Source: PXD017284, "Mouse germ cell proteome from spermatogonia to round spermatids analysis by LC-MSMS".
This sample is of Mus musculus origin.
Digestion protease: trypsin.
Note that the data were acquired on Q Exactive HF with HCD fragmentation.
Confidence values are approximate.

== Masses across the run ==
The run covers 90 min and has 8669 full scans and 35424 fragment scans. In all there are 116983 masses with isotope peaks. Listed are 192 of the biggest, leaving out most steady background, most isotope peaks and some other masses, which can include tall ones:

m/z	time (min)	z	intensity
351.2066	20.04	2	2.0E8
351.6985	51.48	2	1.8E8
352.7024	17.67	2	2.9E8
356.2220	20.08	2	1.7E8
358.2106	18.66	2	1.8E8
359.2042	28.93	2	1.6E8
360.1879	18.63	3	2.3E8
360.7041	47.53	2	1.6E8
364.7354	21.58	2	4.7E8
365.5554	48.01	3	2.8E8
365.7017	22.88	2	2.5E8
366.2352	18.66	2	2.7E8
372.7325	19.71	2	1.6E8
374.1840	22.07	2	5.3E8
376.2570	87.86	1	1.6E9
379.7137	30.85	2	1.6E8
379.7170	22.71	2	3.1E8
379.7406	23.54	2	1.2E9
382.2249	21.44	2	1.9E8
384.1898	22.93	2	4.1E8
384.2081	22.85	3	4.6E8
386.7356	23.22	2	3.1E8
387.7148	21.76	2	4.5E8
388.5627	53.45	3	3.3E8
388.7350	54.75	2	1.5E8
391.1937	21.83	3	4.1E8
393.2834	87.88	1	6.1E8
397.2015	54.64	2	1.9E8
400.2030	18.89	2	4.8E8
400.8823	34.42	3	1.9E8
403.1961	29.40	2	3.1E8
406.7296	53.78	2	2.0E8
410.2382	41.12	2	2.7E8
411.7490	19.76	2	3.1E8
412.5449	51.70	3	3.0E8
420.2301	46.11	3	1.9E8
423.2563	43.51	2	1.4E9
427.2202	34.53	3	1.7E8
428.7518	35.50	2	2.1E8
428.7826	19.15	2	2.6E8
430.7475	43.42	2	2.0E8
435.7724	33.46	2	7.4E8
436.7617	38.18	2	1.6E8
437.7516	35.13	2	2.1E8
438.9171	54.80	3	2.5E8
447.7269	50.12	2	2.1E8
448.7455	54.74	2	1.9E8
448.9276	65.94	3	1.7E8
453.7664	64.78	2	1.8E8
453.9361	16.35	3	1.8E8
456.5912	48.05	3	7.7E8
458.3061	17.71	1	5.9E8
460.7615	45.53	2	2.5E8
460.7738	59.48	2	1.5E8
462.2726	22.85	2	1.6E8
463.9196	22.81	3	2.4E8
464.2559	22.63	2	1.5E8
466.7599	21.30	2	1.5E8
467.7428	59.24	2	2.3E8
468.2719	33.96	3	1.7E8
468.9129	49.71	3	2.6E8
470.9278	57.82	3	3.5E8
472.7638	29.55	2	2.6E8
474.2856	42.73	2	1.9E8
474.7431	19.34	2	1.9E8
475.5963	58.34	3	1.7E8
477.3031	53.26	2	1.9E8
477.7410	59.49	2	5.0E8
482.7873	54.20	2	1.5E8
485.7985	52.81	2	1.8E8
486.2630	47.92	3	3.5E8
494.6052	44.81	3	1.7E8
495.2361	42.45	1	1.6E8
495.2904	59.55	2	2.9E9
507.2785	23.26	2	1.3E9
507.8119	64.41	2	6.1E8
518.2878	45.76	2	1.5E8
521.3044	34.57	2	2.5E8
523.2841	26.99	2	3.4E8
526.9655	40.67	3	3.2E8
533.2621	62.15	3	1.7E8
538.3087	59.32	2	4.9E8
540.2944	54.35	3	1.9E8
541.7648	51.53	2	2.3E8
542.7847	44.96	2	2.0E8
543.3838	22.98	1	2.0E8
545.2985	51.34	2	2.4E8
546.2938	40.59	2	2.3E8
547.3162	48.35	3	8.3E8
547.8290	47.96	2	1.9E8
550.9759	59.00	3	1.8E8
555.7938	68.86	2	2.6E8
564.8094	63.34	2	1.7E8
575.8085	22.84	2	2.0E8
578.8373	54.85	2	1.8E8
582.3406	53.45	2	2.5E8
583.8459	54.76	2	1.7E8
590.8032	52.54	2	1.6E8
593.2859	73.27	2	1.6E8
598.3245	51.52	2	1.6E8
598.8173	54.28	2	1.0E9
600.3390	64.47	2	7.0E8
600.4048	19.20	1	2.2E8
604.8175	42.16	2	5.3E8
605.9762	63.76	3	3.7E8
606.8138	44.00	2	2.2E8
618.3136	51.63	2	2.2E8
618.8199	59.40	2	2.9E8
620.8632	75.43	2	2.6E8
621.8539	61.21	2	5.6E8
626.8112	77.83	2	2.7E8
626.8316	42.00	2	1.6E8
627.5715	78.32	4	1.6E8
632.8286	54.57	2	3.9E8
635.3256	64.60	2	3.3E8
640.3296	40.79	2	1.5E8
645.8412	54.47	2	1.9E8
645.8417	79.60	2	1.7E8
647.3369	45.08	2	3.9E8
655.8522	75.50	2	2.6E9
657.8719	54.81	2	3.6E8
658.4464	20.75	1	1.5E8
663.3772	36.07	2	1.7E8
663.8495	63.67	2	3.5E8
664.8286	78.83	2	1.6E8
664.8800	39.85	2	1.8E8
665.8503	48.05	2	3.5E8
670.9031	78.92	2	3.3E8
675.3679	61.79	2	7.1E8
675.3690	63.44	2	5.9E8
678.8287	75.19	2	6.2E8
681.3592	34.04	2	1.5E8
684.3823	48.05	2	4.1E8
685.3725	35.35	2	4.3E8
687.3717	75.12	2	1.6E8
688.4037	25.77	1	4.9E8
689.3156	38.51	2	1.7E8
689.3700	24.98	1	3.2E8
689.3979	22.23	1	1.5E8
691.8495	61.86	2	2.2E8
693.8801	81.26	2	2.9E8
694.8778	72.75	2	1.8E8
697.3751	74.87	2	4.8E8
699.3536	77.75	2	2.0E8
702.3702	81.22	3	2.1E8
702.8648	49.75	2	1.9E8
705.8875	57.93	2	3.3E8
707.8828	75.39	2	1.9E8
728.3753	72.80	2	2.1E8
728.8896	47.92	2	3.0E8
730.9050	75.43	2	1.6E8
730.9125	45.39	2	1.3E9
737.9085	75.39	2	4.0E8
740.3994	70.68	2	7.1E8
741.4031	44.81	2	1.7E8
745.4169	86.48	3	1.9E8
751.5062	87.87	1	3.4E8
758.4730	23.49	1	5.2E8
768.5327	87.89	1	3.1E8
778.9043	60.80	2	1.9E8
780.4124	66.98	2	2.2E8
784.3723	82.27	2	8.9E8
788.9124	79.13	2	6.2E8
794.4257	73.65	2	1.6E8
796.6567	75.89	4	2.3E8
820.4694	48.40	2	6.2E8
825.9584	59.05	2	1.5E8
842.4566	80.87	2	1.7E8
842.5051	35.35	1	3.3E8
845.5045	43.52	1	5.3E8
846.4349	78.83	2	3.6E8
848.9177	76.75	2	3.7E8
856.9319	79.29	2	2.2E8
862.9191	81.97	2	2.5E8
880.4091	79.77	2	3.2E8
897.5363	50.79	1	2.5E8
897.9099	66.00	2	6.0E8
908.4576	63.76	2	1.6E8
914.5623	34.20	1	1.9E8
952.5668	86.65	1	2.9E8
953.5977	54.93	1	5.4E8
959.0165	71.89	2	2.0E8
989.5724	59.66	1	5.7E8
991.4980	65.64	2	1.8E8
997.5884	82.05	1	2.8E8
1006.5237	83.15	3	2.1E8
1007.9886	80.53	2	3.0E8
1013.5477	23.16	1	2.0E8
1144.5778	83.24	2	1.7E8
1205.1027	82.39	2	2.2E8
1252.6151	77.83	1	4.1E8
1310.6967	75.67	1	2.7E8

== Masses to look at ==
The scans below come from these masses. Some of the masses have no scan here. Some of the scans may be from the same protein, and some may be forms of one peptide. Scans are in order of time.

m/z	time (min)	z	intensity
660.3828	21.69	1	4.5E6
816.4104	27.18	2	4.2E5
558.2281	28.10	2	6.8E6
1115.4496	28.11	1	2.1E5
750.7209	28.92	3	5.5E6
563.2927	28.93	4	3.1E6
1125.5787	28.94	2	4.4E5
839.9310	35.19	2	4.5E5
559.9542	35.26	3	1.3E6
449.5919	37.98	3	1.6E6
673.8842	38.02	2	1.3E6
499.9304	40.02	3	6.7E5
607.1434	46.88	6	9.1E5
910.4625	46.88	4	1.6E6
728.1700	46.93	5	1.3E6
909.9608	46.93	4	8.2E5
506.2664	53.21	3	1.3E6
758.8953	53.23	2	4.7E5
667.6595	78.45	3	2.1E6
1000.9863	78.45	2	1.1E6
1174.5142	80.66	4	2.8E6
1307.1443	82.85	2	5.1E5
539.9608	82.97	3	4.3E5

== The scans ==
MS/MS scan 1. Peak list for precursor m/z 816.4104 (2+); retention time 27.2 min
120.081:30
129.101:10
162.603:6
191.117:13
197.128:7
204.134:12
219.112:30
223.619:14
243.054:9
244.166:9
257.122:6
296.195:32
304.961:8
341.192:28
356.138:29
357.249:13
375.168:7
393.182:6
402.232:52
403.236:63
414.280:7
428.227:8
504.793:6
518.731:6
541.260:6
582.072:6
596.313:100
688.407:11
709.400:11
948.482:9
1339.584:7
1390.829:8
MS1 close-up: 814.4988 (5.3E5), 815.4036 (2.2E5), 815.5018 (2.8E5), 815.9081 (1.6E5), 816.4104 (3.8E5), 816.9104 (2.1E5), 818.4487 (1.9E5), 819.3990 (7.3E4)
Matched peaks: 204.134 y2+, 341.192 y3+, 428.227 y4+, 596.313 y6+, 709.400 y7+, 219.112 b2+, 393.182 b4+, 129.101 y1-H2O+, 948.482 y9-NH3+, 375.168 b4-H2O+, 191.117 a2+, 257.122 int QQ, 120.081 imm(F)
Putative peptide: FASSSSVQQIPASHGK via the M+1 peak
Estimated probability: 0.90
Next best: n/a

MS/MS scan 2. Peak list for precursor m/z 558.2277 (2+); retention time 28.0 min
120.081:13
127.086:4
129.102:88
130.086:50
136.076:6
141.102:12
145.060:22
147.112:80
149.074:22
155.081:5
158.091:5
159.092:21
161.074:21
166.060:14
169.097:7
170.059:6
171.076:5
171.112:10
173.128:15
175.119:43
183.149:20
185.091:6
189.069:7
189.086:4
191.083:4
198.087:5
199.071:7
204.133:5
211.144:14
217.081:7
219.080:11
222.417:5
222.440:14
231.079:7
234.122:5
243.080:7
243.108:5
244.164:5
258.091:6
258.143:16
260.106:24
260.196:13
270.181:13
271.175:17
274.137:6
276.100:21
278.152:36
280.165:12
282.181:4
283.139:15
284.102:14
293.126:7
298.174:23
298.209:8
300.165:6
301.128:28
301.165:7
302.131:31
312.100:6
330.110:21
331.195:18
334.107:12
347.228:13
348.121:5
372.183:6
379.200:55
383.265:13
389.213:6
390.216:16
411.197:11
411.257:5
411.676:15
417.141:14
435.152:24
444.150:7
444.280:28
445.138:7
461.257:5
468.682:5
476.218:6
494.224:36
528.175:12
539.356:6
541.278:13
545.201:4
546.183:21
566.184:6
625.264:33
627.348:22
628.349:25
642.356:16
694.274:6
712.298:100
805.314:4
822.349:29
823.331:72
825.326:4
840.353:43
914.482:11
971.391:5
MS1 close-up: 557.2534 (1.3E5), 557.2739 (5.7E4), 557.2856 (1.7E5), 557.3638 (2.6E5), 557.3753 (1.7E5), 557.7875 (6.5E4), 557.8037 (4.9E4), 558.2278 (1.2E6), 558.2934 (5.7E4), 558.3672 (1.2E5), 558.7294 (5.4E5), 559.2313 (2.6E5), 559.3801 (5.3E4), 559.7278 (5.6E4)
Matched peaks: 147.112 y1+, 278.152 y2+, 379.200 y3+, 494.224 y4+, 625.264 y5+, 712.298 y6+, 840.353 y7+, 971.391 y8+, 145.060 b2+, 276.100 b3+, 129.102 y1-H2O+, 130.086 y1-NH3+, 476.218 y4-H2O+, 822.349 y7-H2O+, 823.331 y7-NH3+, 411.676 y7-H2O++, 258.091 b3-H2O+, 330.110 int MDT-H2O, 334.107 int SMD, 348.121 int MDT, 435.152 int SMDT
Putative peptide: SGMQSMDTMK
Estimated probability: 0.99
Next best: n/a

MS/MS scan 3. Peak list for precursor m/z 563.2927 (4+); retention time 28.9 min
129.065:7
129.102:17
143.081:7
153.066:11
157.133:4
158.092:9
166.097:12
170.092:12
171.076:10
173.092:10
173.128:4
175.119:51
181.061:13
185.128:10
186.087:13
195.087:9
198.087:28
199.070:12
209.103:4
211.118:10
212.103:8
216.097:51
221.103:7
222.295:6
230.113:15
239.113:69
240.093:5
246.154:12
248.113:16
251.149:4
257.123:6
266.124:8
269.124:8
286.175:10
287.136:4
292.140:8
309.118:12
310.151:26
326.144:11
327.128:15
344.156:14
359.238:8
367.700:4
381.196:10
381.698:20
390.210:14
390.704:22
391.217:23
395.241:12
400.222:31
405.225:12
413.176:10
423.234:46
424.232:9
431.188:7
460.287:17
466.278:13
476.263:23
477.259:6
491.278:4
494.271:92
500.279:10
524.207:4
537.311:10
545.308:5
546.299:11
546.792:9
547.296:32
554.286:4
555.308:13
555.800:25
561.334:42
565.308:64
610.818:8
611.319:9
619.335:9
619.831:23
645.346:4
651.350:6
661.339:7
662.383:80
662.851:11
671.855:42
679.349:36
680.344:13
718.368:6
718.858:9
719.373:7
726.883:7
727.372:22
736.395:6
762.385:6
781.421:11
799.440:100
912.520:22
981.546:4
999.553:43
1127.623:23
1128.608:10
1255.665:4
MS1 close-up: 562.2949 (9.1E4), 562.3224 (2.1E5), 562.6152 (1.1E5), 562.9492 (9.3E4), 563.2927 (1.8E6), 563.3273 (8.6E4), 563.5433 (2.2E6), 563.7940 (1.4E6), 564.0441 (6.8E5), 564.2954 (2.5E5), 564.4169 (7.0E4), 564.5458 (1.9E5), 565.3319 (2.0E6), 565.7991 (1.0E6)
Matched peaks: 175.119 y1+, 246.154 y2+, 359.238 y3+, 460.287 y4+, 561.334 y5+, 662.383 y6+, 799.440 y7+, 400.222 y7++, 912.520 y8+, 999.553 y9+, 500.279 y9++, 1127.623 y10+, 1255.665 y11+, 671.855 y12++, 239.113 b2+, 310.151 b3+, 423.234 b4+, 494.271 b5+, 565.308 b6+, 679.349 b7+, 390.704 b8++, 158.092 y1-NH3+, 781.421 y7-H2O+, 391.217 y7-H2O++, 981.546 y9-H2O+, 491.278 y9-H2O++, 555.308 y10-H2O++, 555.800 y10-NH3++, 619.335 y11-H2O++, 619.831 y11-NH3++, 662.851 y12-H2O++, 726.883 y13-H2O++, 727.372 y13-NH3++, 221.103 b2-H2O+, 292.140 b3-H2O+, 405.225 b4-H2O+, 476.263 b5-H2O+, 547.296 b6-H2O+, 661.339 b7-H2O+, 762.385 b8-H2O+, 381.698 b8-H2O++, 211.118 a2+, 395.241 a4+, 466.278 a5+, 537.311 a6+, 143.081 int AA, 157.133 int AL-CO, 173.092 int TA, 185.128 int AL, 186.087 int AN, 198.087 int NT-H2O, 212.103 int TQ-H2O, 216.097 int NT, 230.113 int TQ, 251.149 int IH, 257.123 int QQ, 269.124 int ANT-H2O, 286.175 int TAL, 287.136 int ANT, 326.144 int NTQ-H2O, 344.156 int NTQ, 431.188 int NTQS
Putative peptide: HTALAANTQSQQSIHTTTLAR
Estimated probability: 0.99
Next best: n/a

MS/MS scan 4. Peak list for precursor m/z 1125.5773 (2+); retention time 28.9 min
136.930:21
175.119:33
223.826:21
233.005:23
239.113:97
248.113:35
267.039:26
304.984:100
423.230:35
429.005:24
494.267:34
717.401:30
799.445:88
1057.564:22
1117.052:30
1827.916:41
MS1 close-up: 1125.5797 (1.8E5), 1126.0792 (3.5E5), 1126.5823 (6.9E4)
The same neutral mass as scan 3, at another charge and at about the same time. Recurring here: scan 3's b2+, b4+, b5+, y1+ and y7+.
Matched peaks: 175.119 y1+, 799.445 y7+, 1827.916 y17+, 239.113 b2+, 423.230 b4+, 494.267 b5+, 1117.052 prec-NH3++
Putative peptide: HTALAANTQSQQSIHTTTLAR
Estimated probability: 0.90
Next best: n/a

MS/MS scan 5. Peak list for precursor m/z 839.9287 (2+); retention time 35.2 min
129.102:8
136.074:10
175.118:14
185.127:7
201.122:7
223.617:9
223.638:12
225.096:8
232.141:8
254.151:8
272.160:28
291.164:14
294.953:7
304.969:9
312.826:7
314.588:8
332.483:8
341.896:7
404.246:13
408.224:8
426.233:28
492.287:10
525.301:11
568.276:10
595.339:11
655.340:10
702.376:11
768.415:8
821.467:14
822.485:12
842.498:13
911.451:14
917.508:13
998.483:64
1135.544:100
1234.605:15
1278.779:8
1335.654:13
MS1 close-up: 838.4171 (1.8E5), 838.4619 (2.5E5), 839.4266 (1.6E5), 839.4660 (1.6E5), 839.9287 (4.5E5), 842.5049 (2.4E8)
Matched peaks: 175.118 y1+, 232.141 y2+, 911.451 y8+, 998.483 y9+, 1135.544 y10+, 568.276 y10++, 1234.605 y11+, 1335.654 y12+, 272.160 b3+, 254.151 b3-H2O+, 426.233 b5-H2O+, 525.301 b6-H2O+, 185.127 int IA, 201.122 int TV, 225.096 int HS, 136.074 imm(Y)
Putative peptide: TGIATVHSTSQSYIGR via the M+1 peak
Estimated probability: 0.99
Next best: n/a

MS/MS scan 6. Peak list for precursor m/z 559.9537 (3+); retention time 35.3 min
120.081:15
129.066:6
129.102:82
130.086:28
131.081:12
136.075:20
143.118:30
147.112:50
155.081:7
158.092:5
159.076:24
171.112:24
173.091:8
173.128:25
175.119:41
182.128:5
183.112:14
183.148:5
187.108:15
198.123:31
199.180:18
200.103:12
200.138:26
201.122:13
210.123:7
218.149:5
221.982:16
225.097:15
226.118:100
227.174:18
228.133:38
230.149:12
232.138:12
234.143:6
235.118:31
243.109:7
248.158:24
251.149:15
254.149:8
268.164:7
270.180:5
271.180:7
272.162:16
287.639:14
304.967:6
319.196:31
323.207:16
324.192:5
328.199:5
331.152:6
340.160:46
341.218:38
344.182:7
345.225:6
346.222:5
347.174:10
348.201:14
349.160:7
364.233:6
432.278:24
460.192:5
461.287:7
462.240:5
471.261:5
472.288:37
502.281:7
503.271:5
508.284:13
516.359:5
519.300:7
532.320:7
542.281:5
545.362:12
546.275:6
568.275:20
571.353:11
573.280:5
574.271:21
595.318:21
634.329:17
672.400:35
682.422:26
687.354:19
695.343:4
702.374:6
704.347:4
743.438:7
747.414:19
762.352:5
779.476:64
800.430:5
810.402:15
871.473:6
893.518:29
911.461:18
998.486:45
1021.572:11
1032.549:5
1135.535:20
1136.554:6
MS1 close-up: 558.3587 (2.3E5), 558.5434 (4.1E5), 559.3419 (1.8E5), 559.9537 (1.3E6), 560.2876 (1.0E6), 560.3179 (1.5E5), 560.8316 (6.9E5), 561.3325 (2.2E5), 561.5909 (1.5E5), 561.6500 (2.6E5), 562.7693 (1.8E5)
Matched peaks: 175.119 y1+, 232.138 y2+, 345.225 y3+, 508.284 y4+, 595.318 y5+, 810.402 y7+, 911.461 y8+, 998.486 y9+, 1135.535 y10+, 568.275 y10++, 159.076 b2+, 272.162 b3+, 542.281 b11++, 158.092 y1-NH3+, 328.199 y3-NH3+, 695.343 y13-NH3++, 254.149 b3-H2O+, 131.081 a2+, 136.075 imm(Y)
Putative peptide: TGIATVHSTSQSYIGR
Estimated probability: 0.99
Next best: n/a

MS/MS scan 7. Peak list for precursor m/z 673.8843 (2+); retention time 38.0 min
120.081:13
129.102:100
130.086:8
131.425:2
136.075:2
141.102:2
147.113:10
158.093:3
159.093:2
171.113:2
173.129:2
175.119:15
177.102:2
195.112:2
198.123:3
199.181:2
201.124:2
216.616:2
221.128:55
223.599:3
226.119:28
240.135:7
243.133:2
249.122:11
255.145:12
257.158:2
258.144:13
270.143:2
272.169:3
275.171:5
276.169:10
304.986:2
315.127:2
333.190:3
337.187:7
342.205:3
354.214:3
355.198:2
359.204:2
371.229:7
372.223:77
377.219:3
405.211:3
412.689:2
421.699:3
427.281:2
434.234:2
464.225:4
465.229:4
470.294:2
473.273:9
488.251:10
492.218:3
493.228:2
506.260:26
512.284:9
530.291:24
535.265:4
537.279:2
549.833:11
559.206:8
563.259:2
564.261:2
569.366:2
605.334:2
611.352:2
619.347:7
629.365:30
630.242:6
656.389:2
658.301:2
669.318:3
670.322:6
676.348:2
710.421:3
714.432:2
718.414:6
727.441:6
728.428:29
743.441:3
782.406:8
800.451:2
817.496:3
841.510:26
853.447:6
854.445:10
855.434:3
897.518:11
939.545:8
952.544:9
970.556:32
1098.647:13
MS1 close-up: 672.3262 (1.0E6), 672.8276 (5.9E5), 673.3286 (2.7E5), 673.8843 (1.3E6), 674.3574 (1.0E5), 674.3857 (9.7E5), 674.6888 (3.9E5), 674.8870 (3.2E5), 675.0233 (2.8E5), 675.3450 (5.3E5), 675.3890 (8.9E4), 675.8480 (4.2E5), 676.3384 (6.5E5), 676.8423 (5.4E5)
Matched peaks: 147.113 y1+, 275.171 y2+, 372.223 y3+, 473.273 y4+, 530.291 y5+, 629.365 y6+, 728.428 y7+, 841.510 y8+, 970.556 y9+, 1098.647 y10+, 549.833 y10++, 249.122 b2+, 377.219 b3+, 506.260 b4+, 619.347 b5+, 718.414 b6+, 129.102 y1-H2O+, 130.086 y1-NH3+, 257.158 y2-H2O+, 258.144 y2-NH3+, 354.214 y3-H2O+, 355.198 y3-NH3+, 512.284 y5-H2O+, 611.352 y6-H2O+, 710.421 y7-H2O+, 952.544 y9-H2O+, 359.204 b3-H2O+, 488.251 b4-H2O+, 800.451 b7-NH3+, 221.128 a2+, 198.123 int PQ-CO, 226.119 int PQ, 243.133 int EI, 276.169 int FK, 342.205 int EIV, 371.229 int KEI, 405.211 int FKE, 470.294 int KEIV, 120.081 imm(F)
Putative peptide: TFKEIVVGTPQK
Estimated probability: 0.99
Next best: n/a

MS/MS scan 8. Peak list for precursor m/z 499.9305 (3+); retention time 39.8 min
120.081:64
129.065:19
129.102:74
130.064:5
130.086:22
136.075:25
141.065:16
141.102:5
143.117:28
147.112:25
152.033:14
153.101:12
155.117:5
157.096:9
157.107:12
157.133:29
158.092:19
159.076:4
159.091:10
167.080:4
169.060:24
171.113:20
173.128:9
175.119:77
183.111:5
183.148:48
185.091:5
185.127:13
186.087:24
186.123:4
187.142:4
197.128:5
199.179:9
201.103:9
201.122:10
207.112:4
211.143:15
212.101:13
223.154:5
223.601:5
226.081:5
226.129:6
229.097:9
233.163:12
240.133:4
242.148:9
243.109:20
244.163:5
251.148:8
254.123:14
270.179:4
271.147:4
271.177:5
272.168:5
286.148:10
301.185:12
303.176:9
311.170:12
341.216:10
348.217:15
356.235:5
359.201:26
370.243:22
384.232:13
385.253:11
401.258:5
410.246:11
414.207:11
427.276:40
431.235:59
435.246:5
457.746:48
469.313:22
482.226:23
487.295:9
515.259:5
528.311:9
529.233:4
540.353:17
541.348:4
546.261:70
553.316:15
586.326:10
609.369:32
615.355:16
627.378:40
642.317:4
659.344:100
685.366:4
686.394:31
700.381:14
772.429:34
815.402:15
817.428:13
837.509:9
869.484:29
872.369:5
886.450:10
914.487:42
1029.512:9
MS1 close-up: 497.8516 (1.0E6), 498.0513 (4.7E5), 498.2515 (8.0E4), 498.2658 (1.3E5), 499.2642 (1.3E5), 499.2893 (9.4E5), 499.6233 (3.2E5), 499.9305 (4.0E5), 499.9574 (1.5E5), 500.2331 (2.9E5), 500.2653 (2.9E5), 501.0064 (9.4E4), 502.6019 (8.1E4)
Matched peaks: 175.119 y1+, 359.201 y3+, 487.295 y4+, 615.355 y5+, 686.394 y6+, 817.428 y7+, 914.487 y8+, 457.746 y8++, 1029.512 y9+, 515.259 y9++, 186.087 b2+, 243.109 b3+, 157.107 y1-H2O+, 169.060 b2-NH3+, 226.081 b3-NH3+, 158.092 a2+
Putative peptide: GQGILDPMAQKPSR
Estimated probability: 0.99
Next best: n/a

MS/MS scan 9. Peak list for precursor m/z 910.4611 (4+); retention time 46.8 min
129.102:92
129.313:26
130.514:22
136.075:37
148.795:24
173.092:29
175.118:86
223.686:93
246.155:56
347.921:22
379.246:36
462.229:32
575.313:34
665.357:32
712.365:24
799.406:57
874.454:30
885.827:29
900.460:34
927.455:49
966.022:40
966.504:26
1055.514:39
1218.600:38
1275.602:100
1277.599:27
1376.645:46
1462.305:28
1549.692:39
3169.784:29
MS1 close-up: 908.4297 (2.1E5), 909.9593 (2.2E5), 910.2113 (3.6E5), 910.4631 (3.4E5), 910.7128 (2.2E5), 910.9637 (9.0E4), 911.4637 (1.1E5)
Matched peaks: 175.118 y1+, 246.155 y2+, 462.229 y4+, 575.313 y5+, 712.365 y6+, 799.406 y7+, 927.455 y8+, 1055.514 y9+, 1218.600 y10+, 1275.602 y11+, 1376.645 y12+, 379.246 b3+, 665.357 b12++, 966.022 b19++, 900.460 b18-H2O++, 173.092 int TA, 136.075 imm(Y)
Putative peptide: KLHGLQTVSVHEASGTTAISATATGYQQSHLSEAR via the M+2 peak
Estimated probability: 0.90
Next best: n/a

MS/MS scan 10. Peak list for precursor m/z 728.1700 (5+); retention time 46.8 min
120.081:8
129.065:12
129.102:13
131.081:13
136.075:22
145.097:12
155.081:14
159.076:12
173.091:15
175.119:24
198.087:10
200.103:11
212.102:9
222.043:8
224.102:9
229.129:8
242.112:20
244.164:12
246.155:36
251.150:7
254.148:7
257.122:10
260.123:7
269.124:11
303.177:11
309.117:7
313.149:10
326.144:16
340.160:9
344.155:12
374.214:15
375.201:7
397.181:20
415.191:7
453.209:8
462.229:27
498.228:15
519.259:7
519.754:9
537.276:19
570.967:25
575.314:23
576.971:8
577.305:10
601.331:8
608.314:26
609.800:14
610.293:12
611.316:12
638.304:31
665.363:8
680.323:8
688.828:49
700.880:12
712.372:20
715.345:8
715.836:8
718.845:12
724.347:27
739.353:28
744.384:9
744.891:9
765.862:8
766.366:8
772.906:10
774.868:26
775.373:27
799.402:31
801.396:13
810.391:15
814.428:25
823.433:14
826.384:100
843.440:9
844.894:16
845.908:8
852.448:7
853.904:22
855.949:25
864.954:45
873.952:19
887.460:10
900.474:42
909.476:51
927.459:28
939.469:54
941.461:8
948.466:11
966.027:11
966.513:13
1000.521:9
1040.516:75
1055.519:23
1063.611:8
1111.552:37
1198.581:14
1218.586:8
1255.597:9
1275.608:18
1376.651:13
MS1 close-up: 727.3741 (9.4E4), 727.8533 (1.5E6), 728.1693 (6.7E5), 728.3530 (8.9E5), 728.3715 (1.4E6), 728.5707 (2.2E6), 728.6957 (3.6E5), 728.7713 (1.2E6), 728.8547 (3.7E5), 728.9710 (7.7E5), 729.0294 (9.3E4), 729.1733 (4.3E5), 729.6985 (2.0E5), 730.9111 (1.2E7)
Matched peaks: 175.119 y1+, 246.155 y2+, 375.201 y3+, 462.229 y4+, 575.314 y5+, 712.372 y6+, 799.402 y7+, 927.459 y8+, 1055.519 y9+, 1218.586 y10+, 609.800 y10++, 1275.608 y11+, 638.304 y11++, 1376.651 y12+, 688.828 y12++, 724.347 y13++, 774.868 y14++, 810.391 y15++, 853.904 y16++, 1063.611 b10+, 665.363 b12++, 700.880 b13++, 772.906 b15++, 823.433 b16++, 873.952 b17++, 909.476 b18++, 966.027 b19++, 229.129 y2-NH3+, 519.259 y9-H2O++, 519.754 y9-NH3++, 680.323 y12-NH3++, 715.345 y13-H2O++, 715.836 y13-NH3++, 765.862 y14-H2O++, 766.366 y14-NH3++, 844.894 y16-H2O++, 814.428 b16-H2O++, 864.954 b17-H2O++, 900.474 b18-H2O++, 1000.521 b20-H2O++, 131.081 int AS-CO, 145.097 int TA-CO, 155.081 int TA-H2O, 159.076 int AS, 173.091 int TA, 242.112 int GTT-H2O, 251.150 int LH, 260.123 int GTT, 453.209 int SVHE, 136.075 imm(Y), 775.373 y14++ 13C
Putative peptide: KLHGLQTVSVHEASGTTAISATATGYQQSHLSEAR
Estimated probability: 0.99
Next best: n/a
Probably mixed in: AGAGSATLSMAYAGAR [z=2] - 129.065 b2+, 200.103 b3+, 257.122 b4+, 303.177 y3+, 344.155 b5+, 374.214 y4+, 415.191 b6+, 537.276 y5+, 608.314 y6+, 739.353 y7+, 826.384 y8+, 939.469 y9+, 1040.516 y10+, 1111.552 y11+, 1198.581 y12+, 1255.597 y13+

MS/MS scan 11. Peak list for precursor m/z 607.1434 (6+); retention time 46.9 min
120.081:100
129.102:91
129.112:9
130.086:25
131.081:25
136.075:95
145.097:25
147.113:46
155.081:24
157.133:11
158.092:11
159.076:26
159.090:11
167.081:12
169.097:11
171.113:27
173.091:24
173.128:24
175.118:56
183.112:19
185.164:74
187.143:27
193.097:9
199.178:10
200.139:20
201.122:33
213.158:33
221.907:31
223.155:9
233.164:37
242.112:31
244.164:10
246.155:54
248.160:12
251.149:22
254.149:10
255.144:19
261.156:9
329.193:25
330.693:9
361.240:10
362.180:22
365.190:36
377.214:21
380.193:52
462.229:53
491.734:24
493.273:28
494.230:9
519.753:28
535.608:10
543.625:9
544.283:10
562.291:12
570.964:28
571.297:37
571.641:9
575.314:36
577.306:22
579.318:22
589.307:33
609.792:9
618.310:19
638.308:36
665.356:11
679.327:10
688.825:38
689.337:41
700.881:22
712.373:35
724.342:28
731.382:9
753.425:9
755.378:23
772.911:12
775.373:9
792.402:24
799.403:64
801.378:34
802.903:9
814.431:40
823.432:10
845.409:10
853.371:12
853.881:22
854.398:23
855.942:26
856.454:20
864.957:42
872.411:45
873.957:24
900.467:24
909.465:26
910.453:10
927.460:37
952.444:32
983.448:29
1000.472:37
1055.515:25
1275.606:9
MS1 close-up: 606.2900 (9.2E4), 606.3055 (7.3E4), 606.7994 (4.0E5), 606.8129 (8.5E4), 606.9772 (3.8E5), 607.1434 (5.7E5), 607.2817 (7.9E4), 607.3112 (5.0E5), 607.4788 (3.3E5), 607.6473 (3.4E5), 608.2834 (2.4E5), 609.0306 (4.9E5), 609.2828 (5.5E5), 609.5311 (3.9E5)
Matched peaks: 175.118 y1+, 246.155 y2+, 462.229 y4+, 575.314 y5+, 712.373 y6+, 799.403 y7+, 927.460 y8+, 1055.515 y9+, 609.792 y10++, 1275.606 y11+, 638.308 y11++, 688.825 y12++, 724.342 y13++, 910.453 y17++, 665.356 b12++, 700.881 b13++, 772.911 b15++, 823.432 b16++, 873.957 b17++, 909.465 b18++, 158.092 y1-NH3+, 519.753 y9-NH3++, 801.378 y15-H2O++, 361.240 b3-H2O+, 330.693 b6-NH3++, 814.431 b16-H2O++, 864.957 b17-H2O++, 900.467 b18-H2O++, 129.112 imm(R), 136.075 imm(Y)
Putative peptide: KLHGLQTVSVHEASGTTAISATATGYQQSHLSEAR via the M+1 peak
Estimated probability: 0.99
Next best: n/a

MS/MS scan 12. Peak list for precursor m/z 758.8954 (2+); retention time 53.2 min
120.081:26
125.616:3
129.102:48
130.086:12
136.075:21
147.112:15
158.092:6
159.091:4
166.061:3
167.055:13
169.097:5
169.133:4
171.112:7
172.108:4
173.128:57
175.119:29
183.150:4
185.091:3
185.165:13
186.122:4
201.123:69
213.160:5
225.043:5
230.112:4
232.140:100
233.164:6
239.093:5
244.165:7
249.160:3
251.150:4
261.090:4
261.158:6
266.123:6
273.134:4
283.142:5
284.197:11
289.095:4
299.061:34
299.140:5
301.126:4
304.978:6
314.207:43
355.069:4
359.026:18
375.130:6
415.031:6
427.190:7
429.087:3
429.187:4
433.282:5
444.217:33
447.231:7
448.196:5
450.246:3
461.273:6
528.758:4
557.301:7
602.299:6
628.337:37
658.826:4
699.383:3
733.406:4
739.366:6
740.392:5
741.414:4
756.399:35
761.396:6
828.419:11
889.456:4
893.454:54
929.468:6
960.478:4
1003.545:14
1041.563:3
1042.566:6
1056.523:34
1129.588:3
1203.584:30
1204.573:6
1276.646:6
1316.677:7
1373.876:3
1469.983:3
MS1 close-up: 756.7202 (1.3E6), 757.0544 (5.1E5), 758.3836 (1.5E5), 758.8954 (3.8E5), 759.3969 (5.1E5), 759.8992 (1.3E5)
Matched peaks: 175.119 y1+, 232.140 y2+, 444.217 y4+, 557.301 y5+, 628.337 y6+, 756.399 y7+, 893.454 y8+, 447.231 y8++, 1056.523 y9+, 528.758 y9++, 1203.584 y10+, 602.299 y10++, 1316.677 y11+, 201.123 b2+, 314.207 b3+, 461.273 b4+, 761.396 b6+, 889.456 b7+, 960.478 b8+, 158.092 y1-NH3+, 427.190 y4-NH3+, 739.366 y7-NH3+, 173.128 a2+, 433.282 a4+, 233.164 int IF-CO, 261.158 int IF, 266.123 int HQ, 273.134 int YH-CO, 301.126 int YH, 429.187 int YHQ, 448.196 int FYH, 450.246 int HQAL, 120.081 imm(F), 136.075 imm(Y)
Putative peptide: SIIFYHQALPDGR
Estimated probability: 0.99
Next best: n/a
Probably mixed in: KLFSLTPAEVEQR [z=2] - 828.419 y7+, 929.468 y8+, 1129.588 y10+, 1276.646 y11+

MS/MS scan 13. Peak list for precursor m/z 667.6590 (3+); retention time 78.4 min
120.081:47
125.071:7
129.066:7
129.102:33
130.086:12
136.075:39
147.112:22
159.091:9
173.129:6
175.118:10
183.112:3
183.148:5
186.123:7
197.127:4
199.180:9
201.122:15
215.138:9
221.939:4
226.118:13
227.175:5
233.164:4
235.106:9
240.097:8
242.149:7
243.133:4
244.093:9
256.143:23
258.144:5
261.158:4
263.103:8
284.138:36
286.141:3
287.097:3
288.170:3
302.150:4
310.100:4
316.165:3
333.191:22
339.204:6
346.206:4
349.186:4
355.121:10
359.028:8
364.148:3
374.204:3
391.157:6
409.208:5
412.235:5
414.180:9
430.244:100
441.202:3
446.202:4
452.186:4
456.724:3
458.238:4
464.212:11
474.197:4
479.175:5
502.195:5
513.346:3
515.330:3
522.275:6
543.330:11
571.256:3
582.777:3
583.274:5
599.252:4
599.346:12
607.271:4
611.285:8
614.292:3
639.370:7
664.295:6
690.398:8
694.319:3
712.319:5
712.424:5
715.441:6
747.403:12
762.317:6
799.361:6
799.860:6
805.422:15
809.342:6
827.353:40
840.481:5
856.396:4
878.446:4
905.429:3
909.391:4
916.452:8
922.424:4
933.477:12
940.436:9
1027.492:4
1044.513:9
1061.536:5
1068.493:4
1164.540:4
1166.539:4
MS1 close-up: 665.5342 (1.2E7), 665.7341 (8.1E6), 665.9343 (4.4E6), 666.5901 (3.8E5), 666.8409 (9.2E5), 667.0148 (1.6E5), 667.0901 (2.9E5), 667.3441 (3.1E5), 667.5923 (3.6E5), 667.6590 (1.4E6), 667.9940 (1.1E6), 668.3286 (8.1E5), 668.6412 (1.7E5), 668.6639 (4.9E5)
Matched peaks: 147.112 y1+, 333.191 y2+, 430.244 y3+, 543.330 y4+, 690.398 y5+, 805.422 y6+, 933.477 y7+, 1061.536 y8+, 349.186 b3+, 464.212 b4+, 611.285 b5+, 712.319 b6+, 827.353 b7+, 414.180 b7++, 940.436 b8+, 1068.493 b9+, 129.102 y1-H2O+, 130.086 y1-NH3+, 316.165 y2-NH3+, 412.235 y3-H2O+, 916.452 y7-NH3+, 458.238 y7-H2O++, 1044.513 y8-NH3+, 446.202 b4-H2O+, 694.319 b6-H2O+, 809.342 b7-H2O+, 922.424 b8-H2O+, 799.361 a7+, 186.123 int GK, 233.164 int FL-CO, 235.106 int DF-CO, 242.149 int IQ, 256.143 int PW-CO, 261.158 int FL, 263.103 int DF, 284.138 int PW, 364.148 int DFT, 391.157 int QDF, 479.175 int DFTD, 120.081 imm(F), 136.075 imm(Y), 159.091 imm(W)
Putative peptide: YGKDFTDIQQDFLPWK
Estimated probability: 0.99
Next best: n/a
Probably mixed in: DQAHFYFSQMPQIFDK [z=3] - 244.093 b2+, 409.208 y3+, 452.186 b4+, 599.252 b5+, 747.403 y6+, 762.317 b6+, 878.446 y7+, 909.391 b7+

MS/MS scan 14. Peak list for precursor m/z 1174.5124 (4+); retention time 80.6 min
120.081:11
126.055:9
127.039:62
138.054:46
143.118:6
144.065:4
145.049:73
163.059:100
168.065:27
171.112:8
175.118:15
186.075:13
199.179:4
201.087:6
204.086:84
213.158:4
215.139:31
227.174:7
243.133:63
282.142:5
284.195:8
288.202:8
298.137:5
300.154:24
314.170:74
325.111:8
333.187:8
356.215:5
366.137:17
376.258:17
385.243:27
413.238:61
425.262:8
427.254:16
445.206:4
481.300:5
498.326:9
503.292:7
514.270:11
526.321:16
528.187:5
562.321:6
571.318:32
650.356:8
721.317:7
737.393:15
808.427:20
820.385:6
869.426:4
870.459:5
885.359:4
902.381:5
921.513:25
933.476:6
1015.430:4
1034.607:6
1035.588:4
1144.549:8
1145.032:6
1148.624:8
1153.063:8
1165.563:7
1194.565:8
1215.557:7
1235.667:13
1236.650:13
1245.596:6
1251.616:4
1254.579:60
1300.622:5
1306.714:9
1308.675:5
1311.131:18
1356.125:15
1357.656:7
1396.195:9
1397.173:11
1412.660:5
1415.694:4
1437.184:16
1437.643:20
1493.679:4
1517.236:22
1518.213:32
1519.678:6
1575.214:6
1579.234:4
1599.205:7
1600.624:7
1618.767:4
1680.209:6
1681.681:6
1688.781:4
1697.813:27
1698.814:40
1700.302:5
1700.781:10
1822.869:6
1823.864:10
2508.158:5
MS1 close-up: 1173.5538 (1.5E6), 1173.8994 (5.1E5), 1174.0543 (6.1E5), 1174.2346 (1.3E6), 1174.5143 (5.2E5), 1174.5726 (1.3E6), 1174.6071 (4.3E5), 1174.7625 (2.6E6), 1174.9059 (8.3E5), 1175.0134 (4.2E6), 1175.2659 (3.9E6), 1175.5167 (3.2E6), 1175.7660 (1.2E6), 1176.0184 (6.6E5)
Matched peaks: 175.118 y1+, 288.202 y2+, 425.262 y3+, 562.321 y4+, 243.133 b2+, 314.170 b3+, 413.238 b4+, 526.321 b5+, 1194.565 b22-H2O++, 215.139 a2+, 385.243 a4+, 498.326 a5+, 138.054 ox HexNAc fragment, 144.065 ox HexNAc fragment, 168.065 ox HexNAc-2H2O, 186.075 ox HexNAc-H2O, 204.086 ox HexNAc, 366.137 ox HexHexNAc, 528.187 ox Hex2HexNAc, 1415.694 Y0++, 1517.236 Y1++, 282.142 int EAV-H2O, 284.195 int AVL, 298.137 int PAE, 300.154 int EAV, 445.206 int PAEF, 721.317 int PAEFFE, 120.081 imm(F)
Putative peptide: IEAVLPAEFFEVLSSSQN[Glycan:HexNAc2Hex9]GSYHHIR
Estimated probability: 0.90
Next best: n/a

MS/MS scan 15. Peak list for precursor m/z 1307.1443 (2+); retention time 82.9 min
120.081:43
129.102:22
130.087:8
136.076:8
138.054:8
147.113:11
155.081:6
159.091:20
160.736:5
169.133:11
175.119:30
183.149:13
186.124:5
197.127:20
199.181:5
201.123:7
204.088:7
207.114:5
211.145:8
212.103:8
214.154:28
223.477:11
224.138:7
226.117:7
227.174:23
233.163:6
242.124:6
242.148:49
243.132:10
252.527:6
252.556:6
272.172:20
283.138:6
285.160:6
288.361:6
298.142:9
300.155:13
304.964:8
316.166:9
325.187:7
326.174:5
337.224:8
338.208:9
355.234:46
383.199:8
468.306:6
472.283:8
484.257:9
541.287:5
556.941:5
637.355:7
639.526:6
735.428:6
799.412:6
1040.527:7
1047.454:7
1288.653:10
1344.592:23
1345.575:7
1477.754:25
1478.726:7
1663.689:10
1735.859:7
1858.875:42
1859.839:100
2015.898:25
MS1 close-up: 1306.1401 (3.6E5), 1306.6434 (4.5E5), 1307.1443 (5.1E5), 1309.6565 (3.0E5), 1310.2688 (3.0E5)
Matched peaks: -
Putative peptide: unassigned

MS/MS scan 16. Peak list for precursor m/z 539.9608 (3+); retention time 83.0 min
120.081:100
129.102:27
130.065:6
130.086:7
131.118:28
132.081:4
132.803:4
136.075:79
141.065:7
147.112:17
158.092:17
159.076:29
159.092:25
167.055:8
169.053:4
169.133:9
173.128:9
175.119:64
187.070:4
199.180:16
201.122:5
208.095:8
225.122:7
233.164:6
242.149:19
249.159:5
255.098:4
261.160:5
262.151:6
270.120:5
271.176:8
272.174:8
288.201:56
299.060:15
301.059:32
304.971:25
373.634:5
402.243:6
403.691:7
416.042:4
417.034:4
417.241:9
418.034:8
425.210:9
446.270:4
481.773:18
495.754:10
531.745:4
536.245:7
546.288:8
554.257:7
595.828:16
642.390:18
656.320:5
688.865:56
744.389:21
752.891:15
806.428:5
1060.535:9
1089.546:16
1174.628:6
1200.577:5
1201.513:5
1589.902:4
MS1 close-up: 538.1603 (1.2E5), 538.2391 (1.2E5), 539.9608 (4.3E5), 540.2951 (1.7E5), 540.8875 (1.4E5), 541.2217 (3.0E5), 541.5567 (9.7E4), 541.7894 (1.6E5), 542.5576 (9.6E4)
Matched peaks: 175.119 y1+, 288.201 y2+, 417.241 y3+, 546.288 y4+, 806.428 y6+, 481.773 y7++, 595.828 y9++, 688.865 y10++, 752.891 y11++, 242.149 b2+, 158.092 y1-NH3+, 271.176 y2-NH3+, 1060.535 y8-NH3+, 744.389 y11-NH3++, 225.122 b2-NH3+, 233.164 int FI-CO, 261.160 int FI, 120.081 imm(F), 159.092 imm(W)
Putative peptide: IQWIDRFIEELR
Estimated probability: 0.99
Next best: n/a

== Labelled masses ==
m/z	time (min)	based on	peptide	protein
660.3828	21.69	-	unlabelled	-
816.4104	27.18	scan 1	FASSSSVQQIPASHGK via the M+1 peak	Alms1
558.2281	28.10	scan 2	SGMQSMDTMK	Nans
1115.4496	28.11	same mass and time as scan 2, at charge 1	SGMQSMDTMK	Nans
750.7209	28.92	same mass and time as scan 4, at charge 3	HTALAANTQSQQSIHTTTLAR	Wdr7
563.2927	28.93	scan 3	HTALAANTQSQQSIHTTTLAR	Wdr7
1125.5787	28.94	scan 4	HTALAANTQSQQSIHTTTLAR	Wdr7
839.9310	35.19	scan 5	TGIATVHSTSQSYIGR via the M+1 peak	Alms1
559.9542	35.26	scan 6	TGIATVHSTSQSYIGR	Alms1
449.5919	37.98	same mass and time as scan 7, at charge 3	TFKEIVVGTPQK	Nup210
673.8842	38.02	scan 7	TFKEIVVGTPQK	Nup210
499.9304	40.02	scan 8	GQGILDPMAQKPSR	Alms1
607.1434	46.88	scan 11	KLHGLQTVSVHEASGTTAISATATGYQQSHLSEAR via the M+1 peak	Nup210
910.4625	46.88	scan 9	KLHGLQTVSVHEASGTTAISATATGYQQSHLSEAR via the M+2 peak	Nup210
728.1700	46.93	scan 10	KLHGLQTVSVHEASGTTAISATATGYQQSHLSEAR	Nup210
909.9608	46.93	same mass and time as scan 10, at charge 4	KLHGLQTVSVHEASGTTAISATATGYQQSHLSEAR	Nup210
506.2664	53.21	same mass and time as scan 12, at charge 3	SIIFYHQALPDGR	Alms1
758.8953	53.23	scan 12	SIIFYHQALPDGR	Alms1
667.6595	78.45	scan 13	YGKDFTDIQQDFLPWK	Mta1
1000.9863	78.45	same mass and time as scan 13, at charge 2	YGKDFTDIQQDFLPWK	Mta1
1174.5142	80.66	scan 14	IEAVLPAEFFEVLSSSQN[Glycan:HexNAc2Hex9]GSYHHIR	Nup210
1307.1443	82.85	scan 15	unlabelled	-
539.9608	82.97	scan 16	IQWIDRFIEELR	Usp9x

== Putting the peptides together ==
- Scans 1, 5, 6, 8 and 12: 4 peptides of Centrosome-associated protein ALMS1 (Alms1, Q8K4E0). These scans cover residues 913-925, 985-1000 and 2359-2388 of its 3251 residues.
- Scans 7, 9, 10, 11 and 14: 3 peptides of Nuclear pore membrane glycoprotein 210 (Nup210, Q9QY81). These scans cover residues 388-412, 838-872 and 1545-1556 of its 1886 residues.